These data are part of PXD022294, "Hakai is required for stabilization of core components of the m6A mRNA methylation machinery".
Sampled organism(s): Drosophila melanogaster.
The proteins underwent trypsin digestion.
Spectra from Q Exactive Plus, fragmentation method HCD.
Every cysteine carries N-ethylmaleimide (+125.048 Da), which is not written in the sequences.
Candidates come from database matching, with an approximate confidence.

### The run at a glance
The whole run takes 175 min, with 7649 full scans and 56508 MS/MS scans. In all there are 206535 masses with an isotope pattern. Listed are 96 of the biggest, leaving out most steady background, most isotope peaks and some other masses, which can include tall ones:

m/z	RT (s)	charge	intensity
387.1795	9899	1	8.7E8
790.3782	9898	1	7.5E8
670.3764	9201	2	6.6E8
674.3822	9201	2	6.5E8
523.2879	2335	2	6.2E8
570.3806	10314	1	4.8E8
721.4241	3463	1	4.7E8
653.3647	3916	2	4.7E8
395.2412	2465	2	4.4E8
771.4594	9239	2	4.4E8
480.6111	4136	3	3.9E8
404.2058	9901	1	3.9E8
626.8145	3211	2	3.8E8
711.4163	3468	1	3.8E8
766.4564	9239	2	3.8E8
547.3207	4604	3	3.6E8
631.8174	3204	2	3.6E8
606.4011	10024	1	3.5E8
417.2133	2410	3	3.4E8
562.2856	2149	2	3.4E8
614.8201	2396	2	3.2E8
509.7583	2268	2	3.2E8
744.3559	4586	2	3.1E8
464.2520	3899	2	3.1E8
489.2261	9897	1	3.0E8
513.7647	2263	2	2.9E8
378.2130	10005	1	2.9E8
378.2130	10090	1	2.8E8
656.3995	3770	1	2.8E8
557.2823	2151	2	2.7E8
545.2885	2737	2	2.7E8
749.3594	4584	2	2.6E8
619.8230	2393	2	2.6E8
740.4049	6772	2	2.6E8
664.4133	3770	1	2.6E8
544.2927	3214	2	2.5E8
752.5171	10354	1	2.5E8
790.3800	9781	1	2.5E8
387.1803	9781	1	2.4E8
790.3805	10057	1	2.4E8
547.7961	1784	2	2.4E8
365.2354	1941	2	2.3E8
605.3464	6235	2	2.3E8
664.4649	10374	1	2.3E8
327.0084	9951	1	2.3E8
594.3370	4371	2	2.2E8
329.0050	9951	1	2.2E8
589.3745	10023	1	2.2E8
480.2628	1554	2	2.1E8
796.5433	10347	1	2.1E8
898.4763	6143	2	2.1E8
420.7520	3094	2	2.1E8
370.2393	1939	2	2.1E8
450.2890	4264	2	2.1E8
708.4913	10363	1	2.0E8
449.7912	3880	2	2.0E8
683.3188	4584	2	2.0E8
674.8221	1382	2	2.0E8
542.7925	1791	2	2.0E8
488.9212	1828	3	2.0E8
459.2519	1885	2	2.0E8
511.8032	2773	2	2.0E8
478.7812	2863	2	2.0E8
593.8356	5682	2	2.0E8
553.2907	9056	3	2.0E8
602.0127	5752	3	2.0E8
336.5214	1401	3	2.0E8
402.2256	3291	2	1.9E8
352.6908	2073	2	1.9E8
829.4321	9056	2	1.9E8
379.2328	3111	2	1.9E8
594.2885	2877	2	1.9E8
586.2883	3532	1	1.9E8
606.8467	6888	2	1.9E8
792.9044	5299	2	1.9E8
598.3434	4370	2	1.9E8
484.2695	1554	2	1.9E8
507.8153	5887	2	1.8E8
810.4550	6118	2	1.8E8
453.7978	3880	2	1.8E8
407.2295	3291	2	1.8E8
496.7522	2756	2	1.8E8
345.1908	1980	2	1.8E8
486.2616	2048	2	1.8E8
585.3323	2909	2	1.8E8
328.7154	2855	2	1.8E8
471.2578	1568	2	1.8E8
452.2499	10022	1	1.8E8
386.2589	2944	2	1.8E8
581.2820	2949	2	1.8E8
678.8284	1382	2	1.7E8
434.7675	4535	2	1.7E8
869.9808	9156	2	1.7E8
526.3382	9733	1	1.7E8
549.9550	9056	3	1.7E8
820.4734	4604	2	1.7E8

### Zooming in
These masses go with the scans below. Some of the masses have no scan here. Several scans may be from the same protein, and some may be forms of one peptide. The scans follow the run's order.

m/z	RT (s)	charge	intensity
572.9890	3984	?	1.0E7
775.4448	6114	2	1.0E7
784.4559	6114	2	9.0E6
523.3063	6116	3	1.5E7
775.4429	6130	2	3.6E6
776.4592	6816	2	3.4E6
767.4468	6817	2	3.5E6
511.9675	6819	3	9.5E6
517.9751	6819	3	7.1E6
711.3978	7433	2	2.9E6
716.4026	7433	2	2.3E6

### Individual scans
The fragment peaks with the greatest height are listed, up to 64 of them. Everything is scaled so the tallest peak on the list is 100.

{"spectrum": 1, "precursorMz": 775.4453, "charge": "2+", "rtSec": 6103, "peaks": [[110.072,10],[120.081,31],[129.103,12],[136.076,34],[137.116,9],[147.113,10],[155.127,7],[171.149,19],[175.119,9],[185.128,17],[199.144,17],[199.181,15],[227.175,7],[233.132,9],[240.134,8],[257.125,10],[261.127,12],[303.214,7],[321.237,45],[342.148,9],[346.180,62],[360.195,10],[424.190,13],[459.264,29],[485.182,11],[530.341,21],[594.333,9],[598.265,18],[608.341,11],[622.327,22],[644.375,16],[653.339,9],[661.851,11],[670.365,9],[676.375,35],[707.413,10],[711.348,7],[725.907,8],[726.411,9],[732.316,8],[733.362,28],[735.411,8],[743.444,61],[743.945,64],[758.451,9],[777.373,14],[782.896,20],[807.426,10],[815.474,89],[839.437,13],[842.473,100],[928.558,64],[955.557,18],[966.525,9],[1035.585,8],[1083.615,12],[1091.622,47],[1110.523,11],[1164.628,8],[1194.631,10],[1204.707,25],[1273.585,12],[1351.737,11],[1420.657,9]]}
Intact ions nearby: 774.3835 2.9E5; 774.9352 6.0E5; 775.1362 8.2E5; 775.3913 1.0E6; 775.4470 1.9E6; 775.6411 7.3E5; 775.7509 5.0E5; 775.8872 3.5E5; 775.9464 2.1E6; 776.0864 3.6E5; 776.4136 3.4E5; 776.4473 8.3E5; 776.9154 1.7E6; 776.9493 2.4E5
Marked peaks: 129.103 is y1-H2O | 136.076 is immonium Y | 147.113 is y1 | 171.149 is a2 | 199.144 is b2 | 233.132 is internal-M[Oxidation]L-CO | 261.127 is internal-M[Oxidation]L | 303.214 is y2 | 346.180 is b3 | 360.195 is internal-VM[Oxidation]L | 424.190 is internal-M[Oxidation]LY | 459.264 is b4 | 530.341 is y4 | 594.333 is a5 | 622.327 is b5 | 644.375 is y11-CH4SO^2 | 676.375 is y11^2 | 707.413 is a6 | 725.907 is y12^2 | 726.411 is y12^2 13C | 735.411 is b6 | 743.444 is p-CH4SO^2 | 743.945 is p-CH4SO^2 13C | 758.451 is y6 | 815.474 is y7 | 928.558 is y8 | 1091.622 is y9 | 1204.707 is y10 | 1351.737 is y11
Possible peptides:
* VVM[Oxidation]LYLGLDNIRK	very strong
Source protein: Aspartate--tRNA ligase, cytoplasmic (AspRS, Q7K0E6)

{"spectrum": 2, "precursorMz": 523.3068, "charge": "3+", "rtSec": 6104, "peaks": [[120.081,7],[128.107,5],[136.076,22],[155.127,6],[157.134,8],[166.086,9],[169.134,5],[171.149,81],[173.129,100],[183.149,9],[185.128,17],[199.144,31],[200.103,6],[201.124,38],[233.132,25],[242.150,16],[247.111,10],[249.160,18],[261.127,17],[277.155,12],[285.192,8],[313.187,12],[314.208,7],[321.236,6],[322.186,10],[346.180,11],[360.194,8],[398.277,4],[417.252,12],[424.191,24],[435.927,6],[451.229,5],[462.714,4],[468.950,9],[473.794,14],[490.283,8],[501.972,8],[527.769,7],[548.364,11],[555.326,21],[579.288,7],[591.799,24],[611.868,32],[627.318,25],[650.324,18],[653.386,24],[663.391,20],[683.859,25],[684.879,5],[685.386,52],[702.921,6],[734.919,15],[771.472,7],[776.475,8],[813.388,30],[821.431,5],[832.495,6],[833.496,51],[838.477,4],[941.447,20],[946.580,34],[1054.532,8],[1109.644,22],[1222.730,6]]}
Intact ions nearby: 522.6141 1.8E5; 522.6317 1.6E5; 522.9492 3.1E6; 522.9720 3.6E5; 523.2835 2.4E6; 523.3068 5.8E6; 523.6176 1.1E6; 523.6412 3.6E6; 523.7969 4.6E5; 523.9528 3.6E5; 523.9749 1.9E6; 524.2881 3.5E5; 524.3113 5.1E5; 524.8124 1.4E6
Relative to scan 1, the neutral mass is about 18.02 Da heavier. Recurring here: that scan's b2 and b3. Moved by the same mass: that scan's y2 to 321.236, y4 to 548.364, y6 to 776.475, y7 to 833.496, y8 to 946.580.
Marked peaks: 136.076 is immonium Y | 155.127 is y1 | 171.149 is a2 | 199.144 is b2 | 233.132 is internal-M[Oxidation]L-CO | 247.111 is internal-VM[Oxidation] | 249.160 is internal-LY-CO | 261.127 is internal-M[Oxidation]L | 277.155 is internal-LY | 321.236 is y2 | 346.180 is b3 | 360.194 is internal-VM[Oxidation]L | 417.252 is y7^2 | 424.191 is internal-M[Oxidation]LY | 473.794 is y8^2 | 490.283 is y12^3 | 501.972 is p-CH4SO^3 | 548.364 is y4 | 555.326 is y9^2 | 611.868 is y10^2 | 653.386 is y11-CH4SO^2 | 663.391 is y5 | 685.386 is y11^2 | 702.921 is y12-CH4SO^2 | 734.919 is y12^2 | 776.475 is y6 | 833.496 is y7 | 946.580 is y8 | 1109.644 is y9 | 1222.730 is y10
Possible peptides:
* VVM[Oxidation]LYLGLDNIR[Label:13C(6)15N(4)]K[Label:13C(6)15N(2)]	very strong
Source protein: Aspartate--tRNA ligase, cytoplasmic (AspRS, Q7K0E6)

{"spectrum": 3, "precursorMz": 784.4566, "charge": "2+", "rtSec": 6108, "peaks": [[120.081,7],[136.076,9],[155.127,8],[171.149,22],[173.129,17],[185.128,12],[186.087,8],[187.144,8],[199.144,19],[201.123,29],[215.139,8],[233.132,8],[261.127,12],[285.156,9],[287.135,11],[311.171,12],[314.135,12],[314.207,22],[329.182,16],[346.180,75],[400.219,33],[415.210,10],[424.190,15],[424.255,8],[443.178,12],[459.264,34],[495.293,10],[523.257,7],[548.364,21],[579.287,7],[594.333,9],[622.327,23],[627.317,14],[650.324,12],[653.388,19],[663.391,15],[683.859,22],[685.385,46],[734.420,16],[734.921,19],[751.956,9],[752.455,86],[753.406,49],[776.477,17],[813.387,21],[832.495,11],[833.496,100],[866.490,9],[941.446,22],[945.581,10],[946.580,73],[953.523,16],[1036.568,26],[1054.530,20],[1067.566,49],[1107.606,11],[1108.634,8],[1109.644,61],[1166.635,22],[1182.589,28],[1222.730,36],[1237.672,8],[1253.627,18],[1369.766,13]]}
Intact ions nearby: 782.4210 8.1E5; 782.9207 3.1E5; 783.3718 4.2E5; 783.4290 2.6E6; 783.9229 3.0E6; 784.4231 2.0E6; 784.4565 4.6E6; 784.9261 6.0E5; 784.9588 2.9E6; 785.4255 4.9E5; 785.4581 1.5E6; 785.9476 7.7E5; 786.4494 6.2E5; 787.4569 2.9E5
Same neutral mass as scan 2, at another charge and at about the same time. Recurring here: scan 2's y5, y6, y7, y8, y9, y10, y11^2 and y12^2.
Marked peaks: 136.076 is immonium Y | 155.127 is y1 | 171.149 is a2 | 199.144 is b2 | 233.132 is internal-M[Oxidation]L-CO | 261.127 is internal-M[Oxidation]L | 346.180 is b3 | 424.190 is internal-M[Oxidation]LY | 459.264 is b4 | 523.257 is internal-VM[Oxidation]LY | 548.364 is y4 | 594.333 is a5 | 622.327 is b5 | 653.388 is y11-CH4SO^2 | 663.391 is y5 | 685.385 is y11^2 | 734.921 is y12^2 | 752.455 is p-CH4SO^2 | 776.477 is y6 | 833.496 is y7 | 946.580 is y8 | 1109.644 is y9 | 1222.730 is y10 | 1369.766 is y11
Possible peptides:
* VVM[Oxidation]LYLGLDNIR[Label:13C(6)15N(4)]K[Label:13C(6)15N(2)]	very strong
Source protein: Aspartate--tRNA ligase, cytoplasmic (AspRS, Q7K0E6)

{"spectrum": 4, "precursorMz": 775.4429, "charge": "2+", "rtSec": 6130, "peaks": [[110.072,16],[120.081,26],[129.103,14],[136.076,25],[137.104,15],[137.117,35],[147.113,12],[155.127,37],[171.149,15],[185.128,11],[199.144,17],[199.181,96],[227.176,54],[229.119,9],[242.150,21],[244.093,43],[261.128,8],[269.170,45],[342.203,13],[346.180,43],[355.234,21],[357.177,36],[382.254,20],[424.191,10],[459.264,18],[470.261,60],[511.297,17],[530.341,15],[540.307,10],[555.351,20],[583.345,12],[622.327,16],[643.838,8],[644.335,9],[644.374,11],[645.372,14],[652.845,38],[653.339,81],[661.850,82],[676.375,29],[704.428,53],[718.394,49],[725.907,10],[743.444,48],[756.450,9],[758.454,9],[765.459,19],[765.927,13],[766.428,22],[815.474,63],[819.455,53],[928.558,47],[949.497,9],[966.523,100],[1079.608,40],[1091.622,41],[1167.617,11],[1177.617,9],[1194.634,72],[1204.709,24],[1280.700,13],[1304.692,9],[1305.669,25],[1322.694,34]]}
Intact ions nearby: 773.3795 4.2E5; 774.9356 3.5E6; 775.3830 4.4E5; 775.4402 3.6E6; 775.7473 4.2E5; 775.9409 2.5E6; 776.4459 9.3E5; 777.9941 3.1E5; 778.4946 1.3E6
Same precursor as scan 1 and at about the same time. Recurring here: scan 1's y4, y6, y7, y8, y9, y10, y11^2 and y12^2.
Marked peaks: 129.103 is y1-H2O | 136.076 is immonium Y | 147.113 is y1 | 171.149 is a2 | 199.144 is b2 | 346.180 is b3 | 424.191 is internal-M[Oxidation]LY | 459.264 is b4 | 530.341 is y4 | 622.327 is b5 | 644.374 is y11-CH4SO^2 | 645.372 is y5 | 676.375 is y11^2 | 725.907 is y12^2 | 743.444 is p-CH4SO^2 | 758.454 is y6 | 815.474 is y7 | 928.558 is y8 | 1091.622 is y9 | 1204.709 is y10
Possible peptides:
* VVM[Oxidation]LYLGLDNIRK	very strong
Source protein: Aspartate--tRNA ligase, cytoplasmic (AspRS, Q7K0E6)

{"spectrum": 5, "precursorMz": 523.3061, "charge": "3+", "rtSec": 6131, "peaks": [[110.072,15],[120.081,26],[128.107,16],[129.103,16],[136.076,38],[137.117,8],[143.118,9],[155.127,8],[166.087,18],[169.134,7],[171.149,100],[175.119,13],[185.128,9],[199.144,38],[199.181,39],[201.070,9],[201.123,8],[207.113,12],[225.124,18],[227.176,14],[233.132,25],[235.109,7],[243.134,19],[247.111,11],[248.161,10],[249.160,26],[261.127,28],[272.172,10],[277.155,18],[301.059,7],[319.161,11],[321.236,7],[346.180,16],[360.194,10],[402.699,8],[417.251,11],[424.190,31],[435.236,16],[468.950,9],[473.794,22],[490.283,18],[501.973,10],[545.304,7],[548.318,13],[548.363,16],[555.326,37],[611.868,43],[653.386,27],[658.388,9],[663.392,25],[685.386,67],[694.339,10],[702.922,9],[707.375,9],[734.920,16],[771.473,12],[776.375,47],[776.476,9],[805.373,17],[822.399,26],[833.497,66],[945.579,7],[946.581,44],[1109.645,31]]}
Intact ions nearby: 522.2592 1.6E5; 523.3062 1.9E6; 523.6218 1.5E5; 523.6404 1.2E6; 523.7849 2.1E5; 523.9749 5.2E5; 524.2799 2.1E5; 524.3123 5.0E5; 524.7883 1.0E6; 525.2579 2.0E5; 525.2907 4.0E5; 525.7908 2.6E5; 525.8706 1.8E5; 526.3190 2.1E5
The same precursor as scan 2 and at about the same time. The peaks in common include scan 2's y8, y8^2, y9, y9^2, y10^2, y11^2, y12^2 and y12^3.
Marked peaks: 136.076 is immonium Y | 137.117 is y1-H2O | 155.127 is y1 | 171.149 is a2 | 199.144 is b2 | 233.132 is internal-M[Oxidation]L-CO | 247.111 is internal-VM[Oxidation] | 249.160 is internal-LY-CO | 261.127 is internal-M[Oxidation]L | 277.155 is internal-LY | 321.236 is y2 | 346.180 is b3 | 360.194 is internal-VM[Oxidation]L | 417.251 is y7^2 | 424.190 is internal-M[Oxidation]LY | 473.794 is y8^2 | 490.283 is y12^3 | 501.973 is p-CH4SO^3 | 548.363 is y4 | 555.326 is y9^2 | 611.868 is y10^2 | 653.386 is y11-CH4SO^2 | 663.392 is y5 | 685.386 is y11^2 | 702.922 is y12-CH4SO^2 | 734.920 is y12^2 | 776.476 is y6 | 833.497 is y7 | 946.581 is y8 | 1109.645 is y9
Possible peptides:
* VVM[Oxidation]LYLGLDNIR[Label:13C(6)15N(4)]K[Label:13C(6)15N(2)]	very strong
Source protein: Aspartate--tRNA ligase, cytoplasmic (AspRS, Q7K0E6)

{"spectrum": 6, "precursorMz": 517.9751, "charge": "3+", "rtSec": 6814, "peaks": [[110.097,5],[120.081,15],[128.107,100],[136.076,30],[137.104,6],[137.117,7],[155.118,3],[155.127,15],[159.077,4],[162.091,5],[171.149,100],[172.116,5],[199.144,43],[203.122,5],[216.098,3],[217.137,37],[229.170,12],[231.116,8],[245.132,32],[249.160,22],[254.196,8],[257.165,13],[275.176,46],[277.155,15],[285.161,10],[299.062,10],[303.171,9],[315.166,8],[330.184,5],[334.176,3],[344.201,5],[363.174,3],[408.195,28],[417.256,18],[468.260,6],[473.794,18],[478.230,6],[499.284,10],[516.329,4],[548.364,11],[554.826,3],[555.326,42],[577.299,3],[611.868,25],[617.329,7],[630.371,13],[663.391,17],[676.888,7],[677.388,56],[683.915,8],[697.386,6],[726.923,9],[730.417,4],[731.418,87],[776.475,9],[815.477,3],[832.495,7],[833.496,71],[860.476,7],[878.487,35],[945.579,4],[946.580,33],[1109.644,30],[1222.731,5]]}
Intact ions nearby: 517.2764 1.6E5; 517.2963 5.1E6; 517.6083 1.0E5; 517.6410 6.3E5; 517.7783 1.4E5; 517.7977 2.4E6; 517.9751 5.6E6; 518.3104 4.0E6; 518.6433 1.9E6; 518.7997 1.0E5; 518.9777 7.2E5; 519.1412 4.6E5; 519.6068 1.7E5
Against scan 5, this peptide measures about 15.99 Da lighter. Shared peaks include that scan's y6, y7, y7^2, y8, y8^2, y9, y9^2 and y10^2. Shifted by that mass, divided by the ion's charge: that scan's b3 to 330.184, y11^2 to 677.388, y12^2 to 726.923.
Marked peaks: 136.076 is immonium Y | 137.117 is y1-H2O | 155.127 is y1 | 171.149 is a2 | 199.144 is b2 | 203.122 is internal-VM-CO | 217.137 is internal-ML-CO | 231.116 is internal-VM | 245.132 is internal-ML | 249.160 is internal-LY-CO | 277.155 is internal-LY | 330.184 is b3 | 334.176 is internal-YLG | 344.201 is internal-VML | 408.195 is internal-MLY | 417.256 is y7^2 | 473.794 is y8^2 | 548.364 is y4 | 555.326 is y9^2 | 611.868 is y10^2 | 663.391 is y5 | 677.388 is y11^2 | 726.923 is y12^2 | 776.475 is y6 | 833.496 is y7 | 946.580 is y8 | 1109.644 is y9 | 1222.731 is y10
Possible peptides:
* VVMLYLGLDNIR[Label:13C(6)15N(4)]K[Label:13C(6)15N(2)]	very strong
Source protein: Aspartate--tRNA ligase, cytoplasmic (AspRS, Q7K0E6)

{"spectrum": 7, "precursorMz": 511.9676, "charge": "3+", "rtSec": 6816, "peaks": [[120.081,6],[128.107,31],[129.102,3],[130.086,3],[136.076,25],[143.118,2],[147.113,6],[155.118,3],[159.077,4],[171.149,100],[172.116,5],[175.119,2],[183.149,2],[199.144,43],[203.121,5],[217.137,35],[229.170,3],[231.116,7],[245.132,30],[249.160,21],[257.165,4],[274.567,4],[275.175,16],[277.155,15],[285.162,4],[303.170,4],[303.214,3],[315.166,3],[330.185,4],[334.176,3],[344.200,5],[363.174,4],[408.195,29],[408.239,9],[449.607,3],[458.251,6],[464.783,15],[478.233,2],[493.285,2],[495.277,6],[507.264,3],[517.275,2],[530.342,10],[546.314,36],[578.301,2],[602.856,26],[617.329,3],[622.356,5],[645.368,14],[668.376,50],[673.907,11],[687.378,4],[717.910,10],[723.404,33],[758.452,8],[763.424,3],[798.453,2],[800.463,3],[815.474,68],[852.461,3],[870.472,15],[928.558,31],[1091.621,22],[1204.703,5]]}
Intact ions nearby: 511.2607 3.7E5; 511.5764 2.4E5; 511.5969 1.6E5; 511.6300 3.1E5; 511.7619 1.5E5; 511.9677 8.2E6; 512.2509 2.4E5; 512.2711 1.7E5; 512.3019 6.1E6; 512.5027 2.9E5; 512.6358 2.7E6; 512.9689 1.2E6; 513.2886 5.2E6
Compared with scan 4, this peptide measures about 15.99 Da lighter. Recurring here: scan 4's y1, y4, y5, y6, y7, y8, y9 and y10. Moved by the same mass, divided by the ion's charge: that scan's b3 to 330.185, y11^2 to 668.376, y12^2 to 717.910.
Marked peaks: 129.102 is y1-H2O | 130.086 is y1-NH3 | 136.076 is immonium Y | 147.113 is y1 | 171.149 is a2 | 199.144 is b2 | 203.121 is internal-VM-CO | 217.137 is internal-ML-CO | 231.116 is internal-VM | 245.132 is internal-ML | 249.160 is internal-LY-CO | 277.155 is internal-LY | 303.214 is y2 | 330.185 is b3 | 334.176 is internal-YLG | 344.200 is internal-VML | 408.195 is internal-MLY | 408.239 is y7^2 | 464.783 is y8^2 | 507.264 is internal-VMLY | 530.342 is y4 | 546.314 is y9^2 | 602.856 is y10^2 | 645.368 is y5 | 668.376 is y11^2 | 717.910 is y12^2 | 758.452 is y6 | 798.453 is y7-NH3 | 815.474 is y7 | 928.558 is y8 | 1091.621 is y9 | 1204.703 is y10
Possible peptides:
* VVMLYLGLDNIRK	very strong
Source protein: Aspartate--tRNA ligase, cytoplasmic (AspRS, Q7K0E6)

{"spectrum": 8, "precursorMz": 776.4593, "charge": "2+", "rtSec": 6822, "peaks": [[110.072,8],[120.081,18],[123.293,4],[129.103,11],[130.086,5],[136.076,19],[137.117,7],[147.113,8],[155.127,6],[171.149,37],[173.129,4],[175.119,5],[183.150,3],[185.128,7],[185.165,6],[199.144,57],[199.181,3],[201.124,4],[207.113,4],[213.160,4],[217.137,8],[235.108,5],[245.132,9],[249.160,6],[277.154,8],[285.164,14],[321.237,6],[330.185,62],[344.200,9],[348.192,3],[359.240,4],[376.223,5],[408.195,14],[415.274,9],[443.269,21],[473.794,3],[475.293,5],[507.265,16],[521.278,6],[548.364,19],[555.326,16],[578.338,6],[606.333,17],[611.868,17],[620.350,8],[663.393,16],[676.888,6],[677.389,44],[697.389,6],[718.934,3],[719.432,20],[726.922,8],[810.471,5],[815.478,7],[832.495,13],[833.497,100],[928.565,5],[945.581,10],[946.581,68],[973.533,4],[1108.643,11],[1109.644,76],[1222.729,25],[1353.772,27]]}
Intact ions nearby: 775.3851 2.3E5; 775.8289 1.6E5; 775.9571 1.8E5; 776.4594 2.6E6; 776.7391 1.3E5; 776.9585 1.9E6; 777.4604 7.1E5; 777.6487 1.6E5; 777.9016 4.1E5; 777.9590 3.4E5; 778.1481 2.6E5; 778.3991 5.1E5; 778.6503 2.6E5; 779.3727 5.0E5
The same neutral mass as scan 6, at another charge and at about the same time. The peaks in common include scan 6's y8, y8^2, y9, y9^2, y10, y10^2, y11^2 and y12^2.
Marked peaks: 136.076 is immonium Y | 137.117 is y1-H2O | 155.127 is y1 | 171.149 is a2 | 199.144 is b2 | 217.137 is internal-ML-CO | 245.132 is internal-ML | 249.160 is internal-LY-CO | 277.154 is internal-LY | 321.237 is y2 | 330.185 is b3 | 344.200 is internal-VML | 408.195 is internal-MLY | 415.274 is a4 | 443.269 is b4 | 473.794 is y8^2 | 507.265 is internal-VMLY | 521.278 is internal-MLYL | 548.364 is y4 | 555.326 is y9^2 | 578.338 is a5 | 606.333 is b5 | 611.868 is y10^2 | 663.393 is y5 | 677.389 is y11^2 | 726.922 is y12^2 | 815.478 is y7-H2O | 833.497 is y7 | 928.565 is y8-H2O | 946.581 is y8 | 1109.644 is y9 | 1222.729 is y10 | 1353.772 is y11
Possible peptides:
* VVMLYLGLDNIR[Label:13C(6)15N(4)]K[Label:13C(6)15N(2)]	very strong
Source protein: Aspartate--tRNA ligase, cytoplasmic (AspRS, Q7K0E6)

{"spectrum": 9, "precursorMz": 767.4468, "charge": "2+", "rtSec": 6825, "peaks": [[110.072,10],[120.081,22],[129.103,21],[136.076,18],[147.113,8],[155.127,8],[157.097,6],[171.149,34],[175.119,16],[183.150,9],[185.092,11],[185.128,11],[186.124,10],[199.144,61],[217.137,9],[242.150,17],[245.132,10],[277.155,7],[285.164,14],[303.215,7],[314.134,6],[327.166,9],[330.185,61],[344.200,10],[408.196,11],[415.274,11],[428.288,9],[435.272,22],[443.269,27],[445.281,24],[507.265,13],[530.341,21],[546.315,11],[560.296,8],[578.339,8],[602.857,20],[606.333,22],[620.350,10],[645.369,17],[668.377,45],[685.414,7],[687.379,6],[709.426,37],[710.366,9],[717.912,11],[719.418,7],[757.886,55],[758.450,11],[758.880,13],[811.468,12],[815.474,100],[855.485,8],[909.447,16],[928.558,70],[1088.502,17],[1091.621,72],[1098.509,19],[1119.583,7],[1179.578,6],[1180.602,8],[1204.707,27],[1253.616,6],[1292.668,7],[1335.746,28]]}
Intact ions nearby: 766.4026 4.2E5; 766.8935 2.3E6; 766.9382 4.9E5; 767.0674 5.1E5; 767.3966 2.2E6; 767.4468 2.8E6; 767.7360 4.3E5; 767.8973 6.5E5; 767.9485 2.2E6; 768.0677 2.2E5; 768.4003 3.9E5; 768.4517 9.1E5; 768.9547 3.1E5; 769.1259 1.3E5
The same neutral mass as scan 7, at another charge and at about the same time. Recurring here: that scan's y7, y8, y9, y9^2, y10, y10^2, y11^2 and y12^2.
Marked peaks: 129.103 is y1-H2O | 136.076 is immonium Y | 147.113 is y1 | 171.149 is a2 | 199.144 is b2 | 217.137 is internal-ML-CO | 245.132 is internal-ML | 277.155 is internal-LY | 303.215 is y2 | 330.185 is b3 | 344.200 is internal-VML | 408.196 is internal-MLY | 415.274 is a4 | 443.269 is b4 | 507.265 is internal-VMLY | 530.341 is y4 | 546.315 is y9^2 | 578.339 is a5 | 602.857 is y10^2 | 606.333 is b5 | 645.369 is y5 | 668.377 is y11^2 | 717.912 is y12^2 | 719.418 is b6 | 758.450 is y6 | 815.474 is y7 | 928.558 is y8 | 1091.621 is y9 | 1204.707 is y10 | 1335.746 is y11
Possible peptides:
* VVMLYLGLDNIRK	very strong
Source protein: Aspartate--tRNA ligase, cytoplasmic (AspRS, Q7K0E6)

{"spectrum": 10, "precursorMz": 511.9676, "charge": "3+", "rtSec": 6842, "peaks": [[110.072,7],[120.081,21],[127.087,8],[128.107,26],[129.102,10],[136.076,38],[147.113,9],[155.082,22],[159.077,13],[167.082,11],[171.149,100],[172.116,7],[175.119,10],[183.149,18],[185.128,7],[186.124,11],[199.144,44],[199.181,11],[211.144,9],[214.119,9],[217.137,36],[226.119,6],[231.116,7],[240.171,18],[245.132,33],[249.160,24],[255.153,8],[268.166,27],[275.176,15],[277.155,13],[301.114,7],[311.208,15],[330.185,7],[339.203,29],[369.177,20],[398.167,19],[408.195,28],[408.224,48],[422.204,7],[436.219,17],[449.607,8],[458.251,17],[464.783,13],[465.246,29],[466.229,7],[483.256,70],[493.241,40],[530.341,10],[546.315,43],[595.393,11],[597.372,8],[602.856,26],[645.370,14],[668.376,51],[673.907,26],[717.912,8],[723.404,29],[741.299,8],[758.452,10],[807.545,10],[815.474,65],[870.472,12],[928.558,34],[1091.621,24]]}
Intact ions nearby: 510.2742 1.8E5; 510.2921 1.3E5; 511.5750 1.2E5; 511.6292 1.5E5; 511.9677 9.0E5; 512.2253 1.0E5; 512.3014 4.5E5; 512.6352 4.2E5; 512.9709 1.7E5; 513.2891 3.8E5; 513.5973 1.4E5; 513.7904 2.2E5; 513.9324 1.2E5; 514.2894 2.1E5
Same precursor as scan 7 and at about the same time. Recurring here: scan 7's y7, y8, y8^2, y9, y9^2, y10^2, y11^2 and y12^2.
Marked peaks: 129.102 is y1-H2O | 136.076 is immonium Y | 147.113 is y1 | 171.149 is a2 | 199.144 is b2 | 330.185 is b3 | 408.195 is internal-MLY | 464.783 is y8^2 | 530.341 is y4 | 546.315 is y9^2 | 602.856 is y10^2 | 645.370 is y5 | 668.376 is y11^2 | 717.912 is y12^2 | 758.452 is y6 | 815.474 is y7 | 928.558 is y8 | 1091.621 is y9
Possible peptides:
* VVMLYLGLDNIRK	very strong
Source protein: Aspartate--tRNA ligase, cytoplasmic (AspRS, Q7K0E6)

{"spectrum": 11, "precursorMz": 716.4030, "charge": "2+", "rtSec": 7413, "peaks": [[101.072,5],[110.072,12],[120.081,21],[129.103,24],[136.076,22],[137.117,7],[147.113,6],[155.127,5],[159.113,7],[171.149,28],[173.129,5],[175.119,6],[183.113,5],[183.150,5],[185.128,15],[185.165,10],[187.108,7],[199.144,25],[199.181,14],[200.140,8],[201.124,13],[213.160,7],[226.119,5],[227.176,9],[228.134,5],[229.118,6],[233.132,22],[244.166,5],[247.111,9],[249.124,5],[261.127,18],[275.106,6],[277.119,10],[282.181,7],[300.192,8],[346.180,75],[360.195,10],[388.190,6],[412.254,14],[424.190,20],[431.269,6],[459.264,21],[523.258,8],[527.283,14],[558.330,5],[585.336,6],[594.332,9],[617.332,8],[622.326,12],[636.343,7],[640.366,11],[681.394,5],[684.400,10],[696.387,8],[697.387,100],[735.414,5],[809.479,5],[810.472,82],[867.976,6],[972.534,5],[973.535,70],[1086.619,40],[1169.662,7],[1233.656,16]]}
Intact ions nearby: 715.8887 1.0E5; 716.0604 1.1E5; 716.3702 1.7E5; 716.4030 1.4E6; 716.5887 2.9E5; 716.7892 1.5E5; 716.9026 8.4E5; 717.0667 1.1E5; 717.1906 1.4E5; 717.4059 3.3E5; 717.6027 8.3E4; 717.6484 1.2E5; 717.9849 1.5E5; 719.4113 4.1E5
Compared with scan 4, this peptide measures about 118.08 Da lighter. Recurring here: that scan's b2, b3, b4 and b5. Moved by the same mass: scan 4's y4 to 412.254 (y3 here), y5 to 527.283 (y4 here), y6 to 640.366 (y5 here), y7 to 697.387 (y6 here), y8 to 810.472 (y7 here).
Marked peaks: 136.076 is immonium Y | 171.149 is a2 | 185.128 is y1 | 199.144 is b2 | 200.140 is internal-NI-CO | 201.124 is internal-LD-CO | 228.134 is internal-NI | 229.118 is internal-LD | 233.132 is internal-M[Oxidation]L-CO | 247.111 is internal-VM[Oxidation] | 261.127 is internal-M[Oxidation]L | 282.181 is b3-CH4SO | 346.180 is b3 | 360.195 is internal-VM[Oxidation]L | 412.254 is y3 | 424.190 is internal-M[Oxidation]LY | 431.269 is a4 | 459.264 is b4 | 523.258 is internal-VM[Oxidation]LY | 527.283 is y4 | 558.330 is b5-CH4SO | 585.336 is y10-CH4SO^2 | 594.332 is a5 | 617.332 is y10^2 | 622.326 is b5 | 640.366 is y5 | 684.400 is p-CH4SO^2 | 697.387 is y6 | 735.414 is b6 | 810.472 is y7 | 973.535 is y8 | 1086.619 is y9 | 1169.662 is y10-CH4SO | 1233.656 is y10
Possible peptides:
* VVM[Oxidation]LYLGLDNIR[Label:13C(6)15N(4)]	very strong
Source protein: Aspartate--tRNA ligase, cytoplasmic (AspRS, Q7K0E6)

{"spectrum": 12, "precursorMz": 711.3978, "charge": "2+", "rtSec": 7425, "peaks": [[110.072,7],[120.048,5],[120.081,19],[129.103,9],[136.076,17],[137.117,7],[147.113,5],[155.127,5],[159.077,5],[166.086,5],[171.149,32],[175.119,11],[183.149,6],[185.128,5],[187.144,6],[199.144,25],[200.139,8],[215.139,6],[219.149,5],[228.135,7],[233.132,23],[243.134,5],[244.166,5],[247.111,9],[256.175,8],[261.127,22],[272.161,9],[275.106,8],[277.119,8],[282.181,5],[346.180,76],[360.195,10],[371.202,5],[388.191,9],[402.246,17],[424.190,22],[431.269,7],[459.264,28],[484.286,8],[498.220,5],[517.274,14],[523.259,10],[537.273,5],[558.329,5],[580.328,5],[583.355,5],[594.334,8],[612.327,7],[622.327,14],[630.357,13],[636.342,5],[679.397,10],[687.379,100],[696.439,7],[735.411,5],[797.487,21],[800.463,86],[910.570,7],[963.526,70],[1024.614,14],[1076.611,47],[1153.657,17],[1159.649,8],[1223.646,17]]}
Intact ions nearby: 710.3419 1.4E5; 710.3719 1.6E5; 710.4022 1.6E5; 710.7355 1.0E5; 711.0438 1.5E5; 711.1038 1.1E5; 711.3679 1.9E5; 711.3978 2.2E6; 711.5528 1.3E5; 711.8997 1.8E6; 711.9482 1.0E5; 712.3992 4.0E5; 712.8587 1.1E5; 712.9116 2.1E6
Compared with scan 11, this peptide measures about 10.01 Da lighter. Recurring here: scan 11's b2, b3, b4, b5 and b6. Shifted by that mass: scan 11's y1 to 175.119, y3 to 402.246, y4 to 517.274, y5 to 630.357, y6 to 687.379.
Marked peaks: 136.076 is immonium Y | 171.149 is a2 | 175.119 is y1 | 199.144 is b2 | 200.139 is internal-NI-CO | 228.135 is internal-NI | 233.132 is internal-M[Oxidation]L-CO | 247.111 is internal-VM[Oxidation] | 261.127 is internal-M[Oxidation]L | 282.181 is b3-CH4SO | 346.180 is b3 | 360.195 is internal-VM[Oxidation]L | 402.246 is y3 | 424.190 is internal-M[Oxidation]LY | 431.269 is a4 | 459.264 is b4 | 517.274 is y4 | 523.259 is internal-VM[Oxidation]LY | 537.273 is internal-M[Oxidation]LYL | 558.329 is b5-CH4SO | 580.328 is y10-CH4SO^2 | 594.334 is a5 | 612.327 is y10^2 | 622.327 is b5 | 630.357 is y5 | 679.397 is p-CH4SO^2 | 687.379 is y6 | 735.411 is b6 | 800.463 is y7 | 963.526 is y8 | 1076.611 is y9 | 1159.649 is y10-CH4SO | 1223.646 is y10
Possible peptides:
* VVM[Oxidation]LYLGLDNIR	very strong
Source protein: Aspartate--tRNA ligase, cytoplasmic (AspRS, Q7K0E6)

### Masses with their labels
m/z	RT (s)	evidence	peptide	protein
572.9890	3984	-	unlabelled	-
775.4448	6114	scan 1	VVM[Oxidation]LYLGLDNIRK	AspRS
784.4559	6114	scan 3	VVM[Oxidation]LYLGLDNIR[Label:13C(6)15N(4)]K[Label:13C(6)15N(2)]	AspRS
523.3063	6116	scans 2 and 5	VVM[Oxidation]LYLGLDNIR[Label:13C(6)15N(4)]K[Label:13C(6)15N(2)]	AspRS
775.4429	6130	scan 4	VVM[Oxidation]LYLGLDNIRK	AspRS
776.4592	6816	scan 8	VVMLYLGLDNIR[Label:13C(6)15N(4)]K[Label:13C(6)15N(2)]	AspRS
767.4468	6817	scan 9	VVMLYLGLDNIRK	AspRS
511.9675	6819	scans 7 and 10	VVMLYLGLDNIRK	AspRS
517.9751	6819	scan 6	VVMLYLGLDNIR[Label:13C(6)15N(4)]K[Label:13C(6)15N(2)]	AspRS
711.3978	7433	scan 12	VVM[Oxidation]LYLGLDNIR	AspRS
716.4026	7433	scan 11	VVM[Oxidation]LYLGLDNIR[Label:13C(6)15N(4)]	AspRS

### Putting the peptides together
- Scans 1, 2, 3, 4, 5, 6, 7, 8, 9, 10, 11 and 12: 2 peptides of Aspartate--tRNA ligase, cytoplasmic (AspRS, Q7K0E6). These scans cover residues 506-518 of its 531 residues.